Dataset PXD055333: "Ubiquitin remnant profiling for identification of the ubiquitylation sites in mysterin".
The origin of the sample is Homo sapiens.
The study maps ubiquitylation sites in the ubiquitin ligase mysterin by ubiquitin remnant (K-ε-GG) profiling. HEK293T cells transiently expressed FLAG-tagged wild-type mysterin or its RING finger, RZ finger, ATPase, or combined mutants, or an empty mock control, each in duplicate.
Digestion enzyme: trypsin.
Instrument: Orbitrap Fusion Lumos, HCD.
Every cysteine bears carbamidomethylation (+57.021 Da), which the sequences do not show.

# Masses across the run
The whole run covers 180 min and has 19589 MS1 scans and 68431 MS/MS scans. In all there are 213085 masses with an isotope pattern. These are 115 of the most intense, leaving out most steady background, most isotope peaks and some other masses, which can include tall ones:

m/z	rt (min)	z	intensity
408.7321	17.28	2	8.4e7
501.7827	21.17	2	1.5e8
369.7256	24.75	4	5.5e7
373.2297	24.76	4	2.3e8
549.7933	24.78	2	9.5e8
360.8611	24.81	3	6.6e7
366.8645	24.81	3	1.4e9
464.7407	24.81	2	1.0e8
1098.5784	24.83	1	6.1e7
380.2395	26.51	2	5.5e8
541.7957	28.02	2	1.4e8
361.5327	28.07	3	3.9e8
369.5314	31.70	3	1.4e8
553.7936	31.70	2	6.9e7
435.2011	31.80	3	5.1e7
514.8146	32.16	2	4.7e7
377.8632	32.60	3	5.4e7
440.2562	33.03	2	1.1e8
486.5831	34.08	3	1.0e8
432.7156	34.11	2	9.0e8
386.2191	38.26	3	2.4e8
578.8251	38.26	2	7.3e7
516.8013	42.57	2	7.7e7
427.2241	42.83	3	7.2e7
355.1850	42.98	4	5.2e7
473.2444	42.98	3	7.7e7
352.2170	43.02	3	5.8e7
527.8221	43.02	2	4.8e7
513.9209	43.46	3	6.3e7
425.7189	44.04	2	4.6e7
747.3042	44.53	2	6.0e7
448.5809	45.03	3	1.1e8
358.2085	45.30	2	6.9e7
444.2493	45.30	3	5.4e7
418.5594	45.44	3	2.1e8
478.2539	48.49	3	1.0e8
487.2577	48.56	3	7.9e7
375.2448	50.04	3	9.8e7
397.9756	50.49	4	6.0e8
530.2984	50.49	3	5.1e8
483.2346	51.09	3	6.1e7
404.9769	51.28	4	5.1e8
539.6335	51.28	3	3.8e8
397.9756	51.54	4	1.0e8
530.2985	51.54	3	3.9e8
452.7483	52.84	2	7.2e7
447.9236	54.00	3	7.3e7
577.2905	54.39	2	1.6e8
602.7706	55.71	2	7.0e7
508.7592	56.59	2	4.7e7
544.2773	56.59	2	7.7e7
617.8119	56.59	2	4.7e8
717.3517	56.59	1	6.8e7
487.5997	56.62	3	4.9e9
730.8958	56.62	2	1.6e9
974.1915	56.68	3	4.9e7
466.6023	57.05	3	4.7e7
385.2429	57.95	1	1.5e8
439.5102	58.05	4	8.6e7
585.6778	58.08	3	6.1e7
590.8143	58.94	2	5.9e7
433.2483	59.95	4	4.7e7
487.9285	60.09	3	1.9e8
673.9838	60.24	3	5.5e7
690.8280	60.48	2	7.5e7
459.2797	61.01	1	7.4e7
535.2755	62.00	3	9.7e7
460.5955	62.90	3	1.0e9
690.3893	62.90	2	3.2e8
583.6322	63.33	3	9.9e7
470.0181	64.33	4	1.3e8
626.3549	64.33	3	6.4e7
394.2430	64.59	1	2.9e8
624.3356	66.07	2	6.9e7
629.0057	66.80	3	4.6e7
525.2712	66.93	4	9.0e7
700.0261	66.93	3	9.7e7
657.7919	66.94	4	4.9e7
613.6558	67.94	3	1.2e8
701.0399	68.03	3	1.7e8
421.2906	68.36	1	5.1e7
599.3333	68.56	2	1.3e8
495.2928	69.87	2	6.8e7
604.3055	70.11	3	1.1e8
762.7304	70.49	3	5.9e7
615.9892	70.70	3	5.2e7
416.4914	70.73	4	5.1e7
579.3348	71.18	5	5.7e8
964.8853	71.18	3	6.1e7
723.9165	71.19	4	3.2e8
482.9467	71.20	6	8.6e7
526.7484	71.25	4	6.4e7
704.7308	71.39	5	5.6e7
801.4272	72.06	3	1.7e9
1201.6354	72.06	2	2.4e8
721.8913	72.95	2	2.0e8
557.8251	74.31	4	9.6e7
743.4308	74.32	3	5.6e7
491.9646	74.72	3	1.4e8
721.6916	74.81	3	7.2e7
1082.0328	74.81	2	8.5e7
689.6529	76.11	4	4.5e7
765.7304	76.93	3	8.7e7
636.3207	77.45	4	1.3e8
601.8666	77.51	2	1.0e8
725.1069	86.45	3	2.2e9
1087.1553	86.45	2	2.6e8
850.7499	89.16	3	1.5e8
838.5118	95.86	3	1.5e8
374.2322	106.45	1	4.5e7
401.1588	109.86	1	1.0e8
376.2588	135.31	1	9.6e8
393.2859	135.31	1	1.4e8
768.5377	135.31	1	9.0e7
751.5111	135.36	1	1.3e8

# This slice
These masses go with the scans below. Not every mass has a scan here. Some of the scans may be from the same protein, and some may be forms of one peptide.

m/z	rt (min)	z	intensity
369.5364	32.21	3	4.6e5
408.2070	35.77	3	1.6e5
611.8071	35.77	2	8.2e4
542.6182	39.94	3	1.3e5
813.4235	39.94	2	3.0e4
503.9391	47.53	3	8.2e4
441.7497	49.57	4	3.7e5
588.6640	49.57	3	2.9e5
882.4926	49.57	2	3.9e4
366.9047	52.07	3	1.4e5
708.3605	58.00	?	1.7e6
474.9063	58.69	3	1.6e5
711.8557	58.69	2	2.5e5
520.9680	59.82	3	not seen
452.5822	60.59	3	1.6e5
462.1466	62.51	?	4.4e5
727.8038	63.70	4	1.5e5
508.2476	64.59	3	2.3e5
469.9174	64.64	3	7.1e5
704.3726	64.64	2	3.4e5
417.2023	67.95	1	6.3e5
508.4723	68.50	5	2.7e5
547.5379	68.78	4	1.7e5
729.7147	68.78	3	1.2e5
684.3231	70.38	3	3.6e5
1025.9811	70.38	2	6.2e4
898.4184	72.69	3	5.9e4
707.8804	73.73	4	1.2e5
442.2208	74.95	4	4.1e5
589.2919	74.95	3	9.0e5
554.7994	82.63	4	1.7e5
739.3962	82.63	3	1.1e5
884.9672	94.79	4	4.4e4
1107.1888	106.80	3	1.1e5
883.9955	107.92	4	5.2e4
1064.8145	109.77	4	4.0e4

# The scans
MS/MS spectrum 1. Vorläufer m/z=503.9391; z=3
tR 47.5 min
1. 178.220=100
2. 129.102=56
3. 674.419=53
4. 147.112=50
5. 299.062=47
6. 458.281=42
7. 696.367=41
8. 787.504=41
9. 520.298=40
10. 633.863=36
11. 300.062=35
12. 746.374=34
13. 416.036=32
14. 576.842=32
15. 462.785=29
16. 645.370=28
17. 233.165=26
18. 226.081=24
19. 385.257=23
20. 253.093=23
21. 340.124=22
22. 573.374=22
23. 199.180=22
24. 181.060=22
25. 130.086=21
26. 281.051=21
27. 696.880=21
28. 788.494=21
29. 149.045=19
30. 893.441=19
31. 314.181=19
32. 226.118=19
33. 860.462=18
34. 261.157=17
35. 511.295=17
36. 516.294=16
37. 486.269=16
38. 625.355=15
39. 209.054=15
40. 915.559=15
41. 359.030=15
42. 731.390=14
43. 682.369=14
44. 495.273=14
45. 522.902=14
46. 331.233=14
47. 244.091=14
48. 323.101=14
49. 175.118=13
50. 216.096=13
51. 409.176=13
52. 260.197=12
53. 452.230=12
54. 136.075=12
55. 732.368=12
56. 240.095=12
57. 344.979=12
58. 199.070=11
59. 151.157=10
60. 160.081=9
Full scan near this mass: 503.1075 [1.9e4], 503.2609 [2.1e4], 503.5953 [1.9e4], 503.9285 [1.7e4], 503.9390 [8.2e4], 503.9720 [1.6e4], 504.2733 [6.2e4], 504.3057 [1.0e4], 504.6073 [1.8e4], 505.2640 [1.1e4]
Candidates, best first:
1) ENNIDHITK[+114.0429]AIK, 99%
Fragment ions:
147.112 → y1
260.197 → y2
331.233 → y3
573.374 → y4
674.419 → y5
787.504 → y6
462.785 → y7^2
520.298 → y8^2
576.842 → y9^2
633.863 → y10^2
244.091 → b2
129.102 → y1-H2O
130.086 → y1-NH3
511.295 → y8-H2O^2
625.355 → y10-NH3^2
682.369 → y11-NH3^2
226.081 → b2-H2O
340.124 → b3-H2O
216.096 → a2

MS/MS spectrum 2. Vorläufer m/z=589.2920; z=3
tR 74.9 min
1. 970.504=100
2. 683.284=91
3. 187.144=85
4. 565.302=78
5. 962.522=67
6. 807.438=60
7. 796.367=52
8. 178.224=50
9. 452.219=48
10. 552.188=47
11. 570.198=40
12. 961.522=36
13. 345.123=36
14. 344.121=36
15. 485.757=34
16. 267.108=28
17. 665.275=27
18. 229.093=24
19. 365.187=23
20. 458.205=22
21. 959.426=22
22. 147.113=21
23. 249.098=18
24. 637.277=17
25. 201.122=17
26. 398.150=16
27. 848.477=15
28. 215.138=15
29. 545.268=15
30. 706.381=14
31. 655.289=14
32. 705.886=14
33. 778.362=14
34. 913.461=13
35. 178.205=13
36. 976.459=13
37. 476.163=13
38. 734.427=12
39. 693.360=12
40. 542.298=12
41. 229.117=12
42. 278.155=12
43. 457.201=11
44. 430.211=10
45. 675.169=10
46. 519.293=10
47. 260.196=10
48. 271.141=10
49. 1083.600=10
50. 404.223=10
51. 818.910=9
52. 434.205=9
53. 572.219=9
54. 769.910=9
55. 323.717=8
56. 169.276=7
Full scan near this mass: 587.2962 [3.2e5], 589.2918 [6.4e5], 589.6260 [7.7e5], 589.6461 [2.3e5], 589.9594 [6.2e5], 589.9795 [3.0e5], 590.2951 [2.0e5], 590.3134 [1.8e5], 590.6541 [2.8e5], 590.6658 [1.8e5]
Candidates, best first:
1) EHMGDILYK[+114.0429]LSSMK, 99%
Fragment ions:
147.113 → y1
278.155 → y2
365.187 → y3
452.219 → y4
565.302 → y5
807.438 → y6
404.223 → y6^2
970.504 → y7
485.757 → y7^2
1083.600 → y8
542.298 → y8^2
818.910 → y13^2
267.108 → b2
398.150 → b3
570.198 → b5
683.284 → b6
796.367 → b7
959.426 → b8
434.205 → y4-H2O
249.098 → b2-H2O
552.188 → b5-H2O
665.275 → b6-H2O
778.362 → b7-H2O
655.289 → a6
201.122 → LS internal
229.117 → DI internal
519.293 → LYK[+114.0429] internal

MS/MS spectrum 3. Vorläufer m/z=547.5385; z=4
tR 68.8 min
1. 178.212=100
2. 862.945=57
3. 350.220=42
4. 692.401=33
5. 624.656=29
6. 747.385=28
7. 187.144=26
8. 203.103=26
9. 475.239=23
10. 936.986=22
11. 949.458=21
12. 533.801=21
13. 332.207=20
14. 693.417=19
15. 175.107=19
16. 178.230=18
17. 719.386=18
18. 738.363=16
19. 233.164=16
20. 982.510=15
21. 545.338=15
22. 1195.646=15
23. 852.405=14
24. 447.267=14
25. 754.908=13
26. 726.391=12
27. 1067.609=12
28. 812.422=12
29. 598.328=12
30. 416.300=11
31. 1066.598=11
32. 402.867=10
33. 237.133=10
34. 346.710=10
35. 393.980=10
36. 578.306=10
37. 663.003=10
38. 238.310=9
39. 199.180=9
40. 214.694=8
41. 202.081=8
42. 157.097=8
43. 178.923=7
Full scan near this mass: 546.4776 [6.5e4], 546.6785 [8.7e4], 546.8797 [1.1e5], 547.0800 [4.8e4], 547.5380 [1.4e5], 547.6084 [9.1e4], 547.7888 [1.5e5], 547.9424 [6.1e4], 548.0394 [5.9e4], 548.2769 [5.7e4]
Candidates, best first:
1) TTIFTDAK[+114.0429]ESSTVFELKR, 99%
Fragment ions:
416.300 → y3
545.338 → y4
692.401 → y5
346.710 → y5^2
1066.598 → y9
533.801 → y9^2
1195.646 → y10
598.328 → y10^2
719.386 → y11^2
754.908 → y12^2
812.422 → y13^2
862.945 → y14^2
624.656 → y15^3
203.103 → b2
175.107 → a2
1067.609 → y9 M+1

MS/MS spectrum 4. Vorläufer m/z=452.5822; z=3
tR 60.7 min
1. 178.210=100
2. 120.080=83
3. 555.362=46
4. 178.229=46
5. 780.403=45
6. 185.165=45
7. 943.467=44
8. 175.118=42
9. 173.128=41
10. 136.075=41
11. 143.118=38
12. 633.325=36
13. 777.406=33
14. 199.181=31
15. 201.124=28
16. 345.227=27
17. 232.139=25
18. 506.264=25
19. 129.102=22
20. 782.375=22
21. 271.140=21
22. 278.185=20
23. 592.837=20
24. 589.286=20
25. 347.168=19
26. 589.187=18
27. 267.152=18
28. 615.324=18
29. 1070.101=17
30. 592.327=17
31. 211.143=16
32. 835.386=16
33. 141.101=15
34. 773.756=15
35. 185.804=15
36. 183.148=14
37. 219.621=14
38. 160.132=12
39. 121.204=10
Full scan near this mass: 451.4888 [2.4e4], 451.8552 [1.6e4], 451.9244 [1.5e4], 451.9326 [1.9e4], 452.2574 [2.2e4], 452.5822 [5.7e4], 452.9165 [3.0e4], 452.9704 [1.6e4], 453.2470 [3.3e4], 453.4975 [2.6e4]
Candidates, best first: no confident match

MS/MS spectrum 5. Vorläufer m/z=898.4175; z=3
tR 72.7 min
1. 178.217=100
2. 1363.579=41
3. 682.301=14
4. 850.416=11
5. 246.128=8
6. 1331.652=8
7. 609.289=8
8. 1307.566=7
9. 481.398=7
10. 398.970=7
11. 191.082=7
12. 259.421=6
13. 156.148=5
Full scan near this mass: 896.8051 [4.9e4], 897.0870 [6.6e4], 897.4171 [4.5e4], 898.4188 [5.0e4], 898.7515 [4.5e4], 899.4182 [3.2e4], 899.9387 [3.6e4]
Candidates, best first:
1) MK[+114.0429]MKPDIVCIPDDADMGTADSLR, 30%
2) MKMK[+114.0429]PDIVCIPDDADMGTADSLR, 30%
Fragment ions for the first candidate:
850.416 → y8
1363.579 → y13
682.301 → y13^2
609.289 → b9^2

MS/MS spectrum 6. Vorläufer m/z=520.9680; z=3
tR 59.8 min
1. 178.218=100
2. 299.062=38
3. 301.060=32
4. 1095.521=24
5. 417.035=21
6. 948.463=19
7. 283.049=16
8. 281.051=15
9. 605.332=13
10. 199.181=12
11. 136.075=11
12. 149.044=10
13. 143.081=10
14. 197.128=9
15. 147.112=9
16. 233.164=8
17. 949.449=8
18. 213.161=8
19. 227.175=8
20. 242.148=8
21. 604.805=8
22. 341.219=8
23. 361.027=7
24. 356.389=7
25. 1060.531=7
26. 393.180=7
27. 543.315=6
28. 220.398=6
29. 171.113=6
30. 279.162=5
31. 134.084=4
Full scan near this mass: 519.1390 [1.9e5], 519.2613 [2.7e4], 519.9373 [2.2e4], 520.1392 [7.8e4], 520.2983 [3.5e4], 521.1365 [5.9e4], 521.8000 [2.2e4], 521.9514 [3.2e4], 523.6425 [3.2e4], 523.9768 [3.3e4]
Candidates, best first: unassigned

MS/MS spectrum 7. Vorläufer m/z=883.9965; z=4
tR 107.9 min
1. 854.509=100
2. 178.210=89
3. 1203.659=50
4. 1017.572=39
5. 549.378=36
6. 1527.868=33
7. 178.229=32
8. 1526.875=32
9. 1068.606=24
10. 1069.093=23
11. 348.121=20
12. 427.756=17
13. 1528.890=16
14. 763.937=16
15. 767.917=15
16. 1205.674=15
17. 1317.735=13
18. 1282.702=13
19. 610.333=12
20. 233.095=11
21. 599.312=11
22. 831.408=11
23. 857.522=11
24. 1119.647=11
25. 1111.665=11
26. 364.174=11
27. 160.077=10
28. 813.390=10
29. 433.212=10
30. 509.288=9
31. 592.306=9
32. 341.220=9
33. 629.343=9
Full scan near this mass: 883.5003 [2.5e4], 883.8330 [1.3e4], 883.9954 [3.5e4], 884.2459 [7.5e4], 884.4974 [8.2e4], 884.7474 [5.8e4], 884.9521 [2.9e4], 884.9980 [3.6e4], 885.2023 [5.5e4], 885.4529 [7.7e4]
Candidates, best first:
1) MTDLTSSIPKPLLPVGNK[+114.0429]PLIWYPLNLLER, 55%
Fragment ions:
854.509 → y7
427.756 → y7^2
1017.572 → y8
509.288 → y8^2
1203.659 → y9
1526.875 → y12
763.937 → y12^2
1068.606 → y17^2
233.095 → b2
348.121 → b3
1527.868 → y26-H2O^2
341.220 → LNL internal
549.378 → PKPLL internal
610.333 → PVGNK[+114.0429] internal

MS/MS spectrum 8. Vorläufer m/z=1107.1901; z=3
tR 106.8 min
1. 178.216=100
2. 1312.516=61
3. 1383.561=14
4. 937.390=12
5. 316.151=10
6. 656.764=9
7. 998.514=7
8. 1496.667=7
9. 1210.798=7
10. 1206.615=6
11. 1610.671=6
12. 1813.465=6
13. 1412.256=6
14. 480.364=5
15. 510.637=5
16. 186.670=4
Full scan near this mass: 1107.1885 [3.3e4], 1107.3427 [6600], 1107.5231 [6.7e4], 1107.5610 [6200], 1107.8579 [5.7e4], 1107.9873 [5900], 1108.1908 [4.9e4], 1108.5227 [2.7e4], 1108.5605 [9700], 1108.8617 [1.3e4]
Candidates, best first:
1) SLDIYSFIK[+114.0429]EANTLNLAPYDACWNACR, 60%
Fragment ions:
937.390 → y7
1312.516 → y10
656.764 → y10^2
1383.561 → y11
1496.667 → y12
1610.671 → y13
316.151 → b3

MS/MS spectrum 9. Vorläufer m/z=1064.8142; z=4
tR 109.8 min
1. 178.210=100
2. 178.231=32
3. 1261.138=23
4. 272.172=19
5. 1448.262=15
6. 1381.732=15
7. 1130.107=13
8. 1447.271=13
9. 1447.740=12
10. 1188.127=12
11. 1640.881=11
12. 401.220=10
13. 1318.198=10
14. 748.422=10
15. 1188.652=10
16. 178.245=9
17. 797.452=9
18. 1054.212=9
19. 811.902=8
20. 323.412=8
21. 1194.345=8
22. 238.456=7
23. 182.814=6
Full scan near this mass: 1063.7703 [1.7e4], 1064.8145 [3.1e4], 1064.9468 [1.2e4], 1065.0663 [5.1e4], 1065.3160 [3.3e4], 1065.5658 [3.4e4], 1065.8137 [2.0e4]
Candidates, best first:
1) TGK[+114.0429]PLSVELGPGIMGAIFDGIQRPLSDISSQTQSIYIPR, 60%
Fragment ions:
272.172 → y2
748.422 → y6
1130.107 → y20^2
1261.138 → y22^2
1381.732 → y25^2
1447.271 → y26^2
1054.212 → y29^3
401.220 → b3
797.452 → b7

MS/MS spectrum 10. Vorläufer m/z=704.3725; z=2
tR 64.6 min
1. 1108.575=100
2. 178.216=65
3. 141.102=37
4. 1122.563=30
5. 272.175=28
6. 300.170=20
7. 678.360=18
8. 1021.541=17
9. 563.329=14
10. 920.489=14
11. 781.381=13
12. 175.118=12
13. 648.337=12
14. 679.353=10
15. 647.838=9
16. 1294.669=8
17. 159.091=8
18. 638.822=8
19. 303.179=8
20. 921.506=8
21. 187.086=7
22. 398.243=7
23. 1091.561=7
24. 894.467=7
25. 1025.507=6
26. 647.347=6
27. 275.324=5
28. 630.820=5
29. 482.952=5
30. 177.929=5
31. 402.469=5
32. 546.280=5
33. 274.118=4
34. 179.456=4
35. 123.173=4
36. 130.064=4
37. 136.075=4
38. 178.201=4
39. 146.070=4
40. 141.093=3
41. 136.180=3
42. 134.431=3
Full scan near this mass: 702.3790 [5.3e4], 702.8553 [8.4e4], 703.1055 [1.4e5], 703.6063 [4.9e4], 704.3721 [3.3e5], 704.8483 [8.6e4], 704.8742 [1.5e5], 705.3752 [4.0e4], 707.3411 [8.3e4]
Candidates, best first:
1) IWSTK[+114.0429]DFLQR, 99%
Fragment ions:
175.118 → y1
303.179 → y2
563.329 → y4
678.360 → y5
920.489 → y6
1021.541 → y7
1108.575 → y8
1294.669 → y9
647.838 → y9^2
300.170 → b2
1091.561 → y8-NH3
546.280 → y8-NH3^2
638.822 → y9-H2O^2
272.175 → a2
274.118 → WS internal
159.091 → immonium W
648.337 → y9^2 M+1

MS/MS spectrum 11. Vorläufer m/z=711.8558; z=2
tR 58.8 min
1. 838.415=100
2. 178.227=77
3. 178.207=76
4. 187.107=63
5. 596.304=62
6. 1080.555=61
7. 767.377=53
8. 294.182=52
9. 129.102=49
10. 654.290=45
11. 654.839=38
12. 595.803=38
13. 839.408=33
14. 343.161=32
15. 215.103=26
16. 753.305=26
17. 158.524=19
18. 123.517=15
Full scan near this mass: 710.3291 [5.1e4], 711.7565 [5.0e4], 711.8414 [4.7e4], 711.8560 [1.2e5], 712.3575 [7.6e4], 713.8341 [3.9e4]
Candidates, best first:
1) DVQK[+114.0429]ALCAEFK, 99%
Fragment ions:
294.182 → y2
654.290 → y5
767.377 → y6
838.415 → y7
1080.555 → y8
215.103 → b2
343.161 → b3
129.102 → y1-H2O
595.803 → y9-H2O^2
187.107 → a2

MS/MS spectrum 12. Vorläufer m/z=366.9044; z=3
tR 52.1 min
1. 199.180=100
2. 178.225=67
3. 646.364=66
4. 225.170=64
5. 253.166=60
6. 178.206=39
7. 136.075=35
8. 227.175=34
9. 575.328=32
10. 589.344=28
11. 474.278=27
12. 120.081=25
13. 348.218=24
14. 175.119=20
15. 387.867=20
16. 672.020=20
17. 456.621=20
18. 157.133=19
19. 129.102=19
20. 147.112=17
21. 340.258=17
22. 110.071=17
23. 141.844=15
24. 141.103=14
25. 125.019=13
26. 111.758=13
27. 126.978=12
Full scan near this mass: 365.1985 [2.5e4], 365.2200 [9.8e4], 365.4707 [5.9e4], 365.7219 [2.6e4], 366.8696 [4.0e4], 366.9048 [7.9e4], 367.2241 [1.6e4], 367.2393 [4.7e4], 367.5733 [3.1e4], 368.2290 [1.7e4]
Candidates, best first:
1) LLLIATGK[+114.0429]R, 99%
Fragment ions:
175.119 → y1
474.278 → y3
575.328 → y4
646.364 → y5
227.175 → b2
340.258 → b3
199.180 → a2

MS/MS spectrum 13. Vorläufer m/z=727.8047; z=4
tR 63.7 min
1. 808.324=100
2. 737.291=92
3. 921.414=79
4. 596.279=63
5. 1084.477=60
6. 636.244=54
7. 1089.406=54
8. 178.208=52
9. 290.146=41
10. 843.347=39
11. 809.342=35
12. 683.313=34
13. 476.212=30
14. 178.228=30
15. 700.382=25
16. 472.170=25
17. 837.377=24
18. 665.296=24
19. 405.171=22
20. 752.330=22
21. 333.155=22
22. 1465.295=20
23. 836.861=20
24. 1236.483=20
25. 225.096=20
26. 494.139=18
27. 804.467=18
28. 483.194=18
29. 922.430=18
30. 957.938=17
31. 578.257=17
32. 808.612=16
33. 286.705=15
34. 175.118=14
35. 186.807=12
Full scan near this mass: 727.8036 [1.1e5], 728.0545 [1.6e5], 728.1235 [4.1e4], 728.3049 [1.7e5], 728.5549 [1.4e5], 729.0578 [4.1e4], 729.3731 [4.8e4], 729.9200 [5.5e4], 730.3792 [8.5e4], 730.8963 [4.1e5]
Candidates, best first:
1) SHSGNISCMDFSSN[+0.9840]GK[+114.0429]YLATCADDR, 90%
Fragment ions:
175.118 → y1
290.146 → y2
405.171 → y3
476.212 → y4
636.244 → y5
737.291 → y6
808.324 → y7
921.414 → y8
1084.477 → y9
836.861 → y14^2
809.342 → y20^3
225.096 → b2
483.194 → b5
596.279 → b6
683.313 → b7
843.347 → b8
1089.406 → b10
1236.483 → b11
665.296 → b7-H2O
333.155 → b7-H2O^2
494.139 → SCMD internal
578.257 → N[+0.9840]GK[+114.0429]Y internal

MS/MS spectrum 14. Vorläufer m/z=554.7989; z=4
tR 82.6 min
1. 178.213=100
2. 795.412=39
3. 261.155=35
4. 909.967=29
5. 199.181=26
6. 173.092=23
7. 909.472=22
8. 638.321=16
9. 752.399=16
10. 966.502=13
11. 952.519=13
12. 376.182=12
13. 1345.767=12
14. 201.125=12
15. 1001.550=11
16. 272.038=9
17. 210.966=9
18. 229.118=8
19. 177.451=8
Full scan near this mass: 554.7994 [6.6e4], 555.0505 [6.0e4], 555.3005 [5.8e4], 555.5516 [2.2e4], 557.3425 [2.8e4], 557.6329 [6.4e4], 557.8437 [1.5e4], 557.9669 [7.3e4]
Candidates, best first:
1) TALLDISCVK[+114.0429]HIIYVDNK, 90%
Fragment ions:
261.155 → y2
376.182 → y3
638.321 → y5
1001.550 → y8
795.412 → y12^2
909.472 → y14^2
173.092 → b2
909.967 → y14^2 M+1

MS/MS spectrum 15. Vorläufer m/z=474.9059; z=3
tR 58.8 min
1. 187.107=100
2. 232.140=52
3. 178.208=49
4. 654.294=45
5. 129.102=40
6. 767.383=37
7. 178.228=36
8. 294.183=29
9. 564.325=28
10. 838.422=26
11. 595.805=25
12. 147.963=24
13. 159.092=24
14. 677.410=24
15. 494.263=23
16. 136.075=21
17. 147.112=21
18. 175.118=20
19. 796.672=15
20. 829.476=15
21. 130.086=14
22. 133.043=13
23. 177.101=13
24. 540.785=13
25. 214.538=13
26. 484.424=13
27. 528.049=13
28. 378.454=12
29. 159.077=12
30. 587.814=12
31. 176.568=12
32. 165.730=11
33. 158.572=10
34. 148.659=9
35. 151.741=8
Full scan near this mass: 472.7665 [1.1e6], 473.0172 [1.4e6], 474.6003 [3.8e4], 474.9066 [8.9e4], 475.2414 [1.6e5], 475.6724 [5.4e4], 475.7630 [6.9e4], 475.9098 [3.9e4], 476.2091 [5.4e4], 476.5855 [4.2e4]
Same neutral mass as scan 11, at another charge and at about the same time. Shared peaks include that scan's y2, y5, y6 and y7.
Candidates, best first:
1) DVQK[+114.0429]ALCAEFK, 99%
Fragment ions:
147.112 → y1
294.183 → y2
494.263 → y4
654.294 → y5
767.383 → y6
838.422 → y7
540.785 → y8^2
129.102 → y1-H2O
130.086 → y1-NH3
595.805 → y9-H2O^2
187.107 → a2
133.043 → immonium C(cam)

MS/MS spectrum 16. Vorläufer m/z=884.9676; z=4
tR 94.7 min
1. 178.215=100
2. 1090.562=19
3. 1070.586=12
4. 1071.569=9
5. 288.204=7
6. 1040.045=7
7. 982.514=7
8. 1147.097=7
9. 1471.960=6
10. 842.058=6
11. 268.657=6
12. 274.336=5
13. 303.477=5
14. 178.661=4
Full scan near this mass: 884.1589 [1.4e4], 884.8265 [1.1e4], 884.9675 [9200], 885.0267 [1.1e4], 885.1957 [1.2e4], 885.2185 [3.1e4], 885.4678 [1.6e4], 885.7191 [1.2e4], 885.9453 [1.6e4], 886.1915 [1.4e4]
Candidates, best first:
1) LIK[+114.0429]IMSMQGQITDSNISEILHPEVQTLDLR, 60%
Fragment ions:
288.204 → y2
1070.586 → y9
982.514 → y17^2
1040.045 → y18^2
1090.562 → y19^2
1147.097 → y20^2

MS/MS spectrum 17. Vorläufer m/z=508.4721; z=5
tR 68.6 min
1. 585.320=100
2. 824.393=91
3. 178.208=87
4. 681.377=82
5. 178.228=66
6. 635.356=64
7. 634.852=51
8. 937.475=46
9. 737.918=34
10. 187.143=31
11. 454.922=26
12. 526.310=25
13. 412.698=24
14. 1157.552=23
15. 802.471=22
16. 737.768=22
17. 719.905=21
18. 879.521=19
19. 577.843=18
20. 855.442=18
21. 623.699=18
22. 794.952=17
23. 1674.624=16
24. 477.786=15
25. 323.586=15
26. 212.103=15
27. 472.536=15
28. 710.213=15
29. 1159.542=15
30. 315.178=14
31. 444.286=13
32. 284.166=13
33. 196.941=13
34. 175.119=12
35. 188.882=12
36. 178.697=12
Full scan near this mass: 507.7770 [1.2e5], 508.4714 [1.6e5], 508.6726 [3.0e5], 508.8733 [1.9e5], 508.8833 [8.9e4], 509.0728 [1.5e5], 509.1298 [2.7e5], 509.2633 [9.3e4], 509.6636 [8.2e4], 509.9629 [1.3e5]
Candidates, best first:
1) VGSHITGGDIYGIVSENSLIK[+114.0429]HK, 75%
2) VGSHITGGDIYGIVSENSLIKHK[+114.0429], 15%
Fragment ions for the first candidate:
526.310 → y3
585.320 → y9^2
634.852 → y10^2
719.905 → y12^2
824.393 → b9
412.698 → b9^2
937.475 → b10
1157.552 → b12
635.356 → y10^2 M+1

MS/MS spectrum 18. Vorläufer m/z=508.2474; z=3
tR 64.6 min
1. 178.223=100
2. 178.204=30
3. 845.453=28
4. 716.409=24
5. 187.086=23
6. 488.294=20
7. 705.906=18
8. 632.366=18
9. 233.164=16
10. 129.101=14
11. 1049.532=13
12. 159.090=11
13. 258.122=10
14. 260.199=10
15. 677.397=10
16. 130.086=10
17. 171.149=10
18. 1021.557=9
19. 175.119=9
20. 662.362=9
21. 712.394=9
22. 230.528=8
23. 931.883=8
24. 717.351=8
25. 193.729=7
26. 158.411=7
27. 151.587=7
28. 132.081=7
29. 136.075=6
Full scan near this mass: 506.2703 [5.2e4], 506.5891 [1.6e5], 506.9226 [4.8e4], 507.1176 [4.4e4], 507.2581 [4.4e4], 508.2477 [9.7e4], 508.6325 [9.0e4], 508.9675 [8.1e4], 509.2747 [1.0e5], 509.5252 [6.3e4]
Candidates, best first:
1) AWTDGFEDIK[+114.0429]AR, 99%
Fragment ions:
175.119 → y1
488.294 → y3
716.409 → y5
845.453 → y6
1049.532 → y8
258.122 → b2
717.351 → y11-H2O^2
159.090 → immonium W

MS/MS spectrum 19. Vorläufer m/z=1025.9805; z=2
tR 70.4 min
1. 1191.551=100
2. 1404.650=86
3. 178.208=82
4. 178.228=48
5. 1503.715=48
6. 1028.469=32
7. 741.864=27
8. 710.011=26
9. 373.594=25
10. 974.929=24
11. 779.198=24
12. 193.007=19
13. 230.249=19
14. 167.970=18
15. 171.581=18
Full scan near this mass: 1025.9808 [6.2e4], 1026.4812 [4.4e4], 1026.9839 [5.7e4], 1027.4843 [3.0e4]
Candidates, best first:
1) AAEEFVNVYYTTMDK[+114.0429]R, 90%
Fragment ions:
1028.469 → y7
1191.551 → y8
1404.650 → y10
1503.715 → y11

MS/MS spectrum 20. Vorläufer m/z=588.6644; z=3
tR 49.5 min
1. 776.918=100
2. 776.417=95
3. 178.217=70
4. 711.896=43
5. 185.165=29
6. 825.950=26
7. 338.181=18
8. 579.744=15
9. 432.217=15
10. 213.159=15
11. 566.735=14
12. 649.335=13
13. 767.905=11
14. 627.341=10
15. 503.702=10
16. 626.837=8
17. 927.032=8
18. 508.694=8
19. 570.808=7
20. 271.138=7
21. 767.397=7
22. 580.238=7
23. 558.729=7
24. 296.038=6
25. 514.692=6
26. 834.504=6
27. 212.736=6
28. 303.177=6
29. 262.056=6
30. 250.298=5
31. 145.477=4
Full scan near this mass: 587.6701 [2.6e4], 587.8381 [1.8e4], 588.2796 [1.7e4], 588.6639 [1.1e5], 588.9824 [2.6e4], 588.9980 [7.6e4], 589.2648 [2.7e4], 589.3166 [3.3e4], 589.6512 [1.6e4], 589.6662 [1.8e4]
Candidates, best first:
1) IVEGILK[+114.0429]RPPDEQR, 90%
Fragment ions:
303.177 → y2
432.217 → y3
626.837 → y9^2
711.896 → y11^2
776.417 → y12^2
825.950 → y13^2
213.159 → b2
767.397 → y12-H2O^2
767.905 → y12-NH3^2
185.165 → a2
627.341 → y9^2 M+1
776.918 → y12^2 M+1

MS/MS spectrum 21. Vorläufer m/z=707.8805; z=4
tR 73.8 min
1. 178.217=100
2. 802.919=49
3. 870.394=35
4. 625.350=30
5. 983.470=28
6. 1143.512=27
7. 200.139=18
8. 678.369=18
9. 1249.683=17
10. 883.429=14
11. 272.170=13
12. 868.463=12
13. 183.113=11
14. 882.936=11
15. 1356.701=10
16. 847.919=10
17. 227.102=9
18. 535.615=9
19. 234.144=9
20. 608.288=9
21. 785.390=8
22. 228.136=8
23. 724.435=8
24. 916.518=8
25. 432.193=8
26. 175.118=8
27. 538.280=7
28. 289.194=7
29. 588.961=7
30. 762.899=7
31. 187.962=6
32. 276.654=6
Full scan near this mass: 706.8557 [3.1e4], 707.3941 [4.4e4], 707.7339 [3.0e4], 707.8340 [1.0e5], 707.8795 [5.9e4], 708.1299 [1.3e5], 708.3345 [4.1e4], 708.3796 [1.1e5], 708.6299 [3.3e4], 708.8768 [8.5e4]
Candidates, best first:
1) QVPK[+114.0429]LLSALCPEEPPVHSSAQIVSK, 60%
Fragment ions:
234.144 → y2
1249.683 → y12
625.350 → y12^2
802.919 → y15^2
535.615 → y15^3
882.936 → y16^2
588.961 → y16^3
228.136 → b2
200.139 → a2
432.193 → SALC internal
724.435 → PK[+114.0429]LLSA internal

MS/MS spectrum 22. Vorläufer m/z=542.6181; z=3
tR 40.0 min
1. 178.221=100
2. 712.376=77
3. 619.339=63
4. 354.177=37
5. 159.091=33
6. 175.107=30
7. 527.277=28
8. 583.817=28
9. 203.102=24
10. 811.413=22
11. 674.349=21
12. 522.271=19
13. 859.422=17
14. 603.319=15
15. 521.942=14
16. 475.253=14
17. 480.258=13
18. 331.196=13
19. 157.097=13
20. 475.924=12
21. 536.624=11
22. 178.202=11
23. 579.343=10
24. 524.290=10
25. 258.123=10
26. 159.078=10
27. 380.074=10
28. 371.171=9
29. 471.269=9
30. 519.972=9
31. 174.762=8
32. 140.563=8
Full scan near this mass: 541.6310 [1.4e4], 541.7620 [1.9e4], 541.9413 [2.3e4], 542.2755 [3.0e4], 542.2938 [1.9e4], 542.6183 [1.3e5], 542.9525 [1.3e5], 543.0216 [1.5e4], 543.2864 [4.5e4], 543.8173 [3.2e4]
Candidates, best first:
1) TTWAIK[+114.0429]HAASNPSK, 99%
Fragment ions:
331.196 → y3
603.319 → y6
674.349 → y7
811.413 → y8
527.277 → y9^2
583.817 → y10^2
619.339 → y11^2
712.376 → y12^2
475.253 → y12^3
203.102 → b2
157.097 → y3-H2O^2
258.123 → y5-NH3^2
371.171 → b3-H2O
175.107 → a2
536.624 → precursor-H2O^3
159.078 → AS internal
159.091 → immonium W

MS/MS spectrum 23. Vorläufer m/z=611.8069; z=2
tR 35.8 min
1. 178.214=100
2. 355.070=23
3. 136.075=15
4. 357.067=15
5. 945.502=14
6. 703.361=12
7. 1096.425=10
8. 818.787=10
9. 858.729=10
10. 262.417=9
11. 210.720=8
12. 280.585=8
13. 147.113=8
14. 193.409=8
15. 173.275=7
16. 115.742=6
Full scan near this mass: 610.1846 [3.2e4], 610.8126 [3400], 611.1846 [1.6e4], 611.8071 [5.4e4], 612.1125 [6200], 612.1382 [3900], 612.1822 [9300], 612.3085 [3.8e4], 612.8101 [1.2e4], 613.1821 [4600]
Candidates, best first:
1) YNK[+114.0429]NLEEAK, 90%
Fragment ions:
147.113 → y1
703.361 → y6
945.502 → y7
136.075 → immonium Y

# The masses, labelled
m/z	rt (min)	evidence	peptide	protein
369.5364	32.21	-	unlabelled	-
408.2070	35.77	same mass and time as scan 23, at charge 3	YNK[+114.0429]NLEEAK	ABCB1
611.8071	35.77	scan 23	YNK[+114.0429]NLEEAK	ABCB1
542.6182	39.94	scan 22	TTWAIK[+114.0429]HAASNPSK	HNRNPUL1
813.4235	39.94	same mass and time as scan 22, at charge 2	TTWAIK[+114.0429]HAASNPSK	HNRNPUL1
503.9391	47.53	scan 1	ENNIDHITK[+114.0429]AIK	ACBD6
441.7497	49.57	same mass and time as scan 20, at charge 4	IVEGILK[+114.0429]RPPDEQR	ELOB
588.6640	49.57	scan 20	IVEGILK[+114.0429]RPPDEQR	ELOB
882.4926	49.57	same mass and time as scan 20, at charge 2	IVEGILK[+114.0429]RPPDEQR	ELOB
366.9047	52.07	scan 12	LLLIATGK[+114.0429]R	ANLN
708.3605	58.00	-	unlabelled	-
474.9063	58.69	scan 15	DVQK[+114.0429]ALCAEFK	EIF2B3
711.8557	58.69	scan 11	DVQK[+114.0429]ALCAEFK	EIF2B3
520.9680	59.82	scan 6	unlabelled	-
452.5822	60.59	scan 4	unlabelled	-
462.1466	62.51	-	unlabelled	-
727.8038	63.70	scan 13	SHSGNISCMDFSSN[+0.9840]GK[+114.0429]YLATCADDR	TBL2
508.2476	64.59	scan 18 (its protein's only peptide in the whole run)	AWTDGFEDIK[+114.0429]AR	ESPNL (rests on one peptide)
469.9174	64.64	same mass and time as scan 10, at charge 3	IWSTK[+114.0429]DFLQR	TBL2
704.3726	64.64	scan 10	IWSTK[+114.0429]DFLQR	TBL2
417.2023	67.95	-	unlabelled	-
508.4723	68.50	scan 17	VGSHITGGDIYGIVSENSLIK[+114.0429]HK (site uncertain)	ATP6V1A
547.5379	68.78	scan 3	TTIFTDAK[+114.0429]ESSTVFELKR	ELOB
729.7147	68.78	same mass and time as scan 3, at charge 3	TTIFTDAK[+114.0429]ESSTVFELKR	ELOB
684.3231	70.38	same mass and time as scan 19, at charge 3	AAEEFVNVYYTTMDK[+114.0429]R	NXT1
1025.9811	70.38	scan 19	AAEEFVNVYYTTMDK[+114.0429]R	NXT1
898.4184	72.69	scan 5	MK[+114.0429]MKPDIVCIPDDADMGTADSLR (only a guess)	EIF2B3, if the peptide is right
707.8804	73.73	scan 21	QVPK[+114.0429]LLSALCPEEPPVHSSAQIVSK (uncertain)	EIF2B3, if the peptide is right
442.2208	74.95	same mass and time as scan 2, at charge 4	EHMGDILYK[+114.0429]LSSMK	ATP6V1A
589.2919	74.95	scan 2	EHMGDILYK[+114.0429]LSSMK	ATP6V1A
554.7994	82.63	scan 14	TALLDISCVK[+114.0429]HIIYVDNK	ACSL4
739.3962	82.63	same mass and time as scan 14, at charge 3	TALLDISCVK[+114.0429]HIIYVDNK	ACSL4
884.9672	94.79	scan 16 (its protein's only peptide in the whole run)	LIK[+114.0429]IMSMQGQITDSNISEILHPEVQTLDLR (uncertain)	AMN1, if the peptide is right (rests on one peptide)
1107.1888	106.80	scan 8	SLDIYSFIK[+114.0429]EANTLNLAPYDACWNACR (uncertain)	EIF2B3, if the peptide is right
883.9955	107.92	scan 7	MTDLTSSIPKPLLPVGNK[+114.0429]PLIWYPLNLLER (uncertain)	EIF2B3, if the peptide is right
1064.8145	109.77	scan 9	TGK[+114.0429]PLSVELGPGIMGAIFDGIQRPLSDISSQTQSIYIPR (uncertain)	ATP6V1A, if the peptide is right

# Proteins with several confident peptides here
- Scans 2 and 17: 2 peptides of V-type proton ATPase catalytic subunit A (ATP6V1A, P38606). These scans cover residues 143-165 and 572-585 of its 617 residues. Scan 9 may belong here too.
- Scans 3 and 20: 2 peptides of Elongin-B (ELOB, Q15370). These scans cover residues 12-43 of its 118 residues.
- Scans 10 and 13: 2 peptides of Transducin beta-like protein 2 (TBL2, Q9Y4P3). These scans cover residues 88-112 and 116-125 of its 447 residues.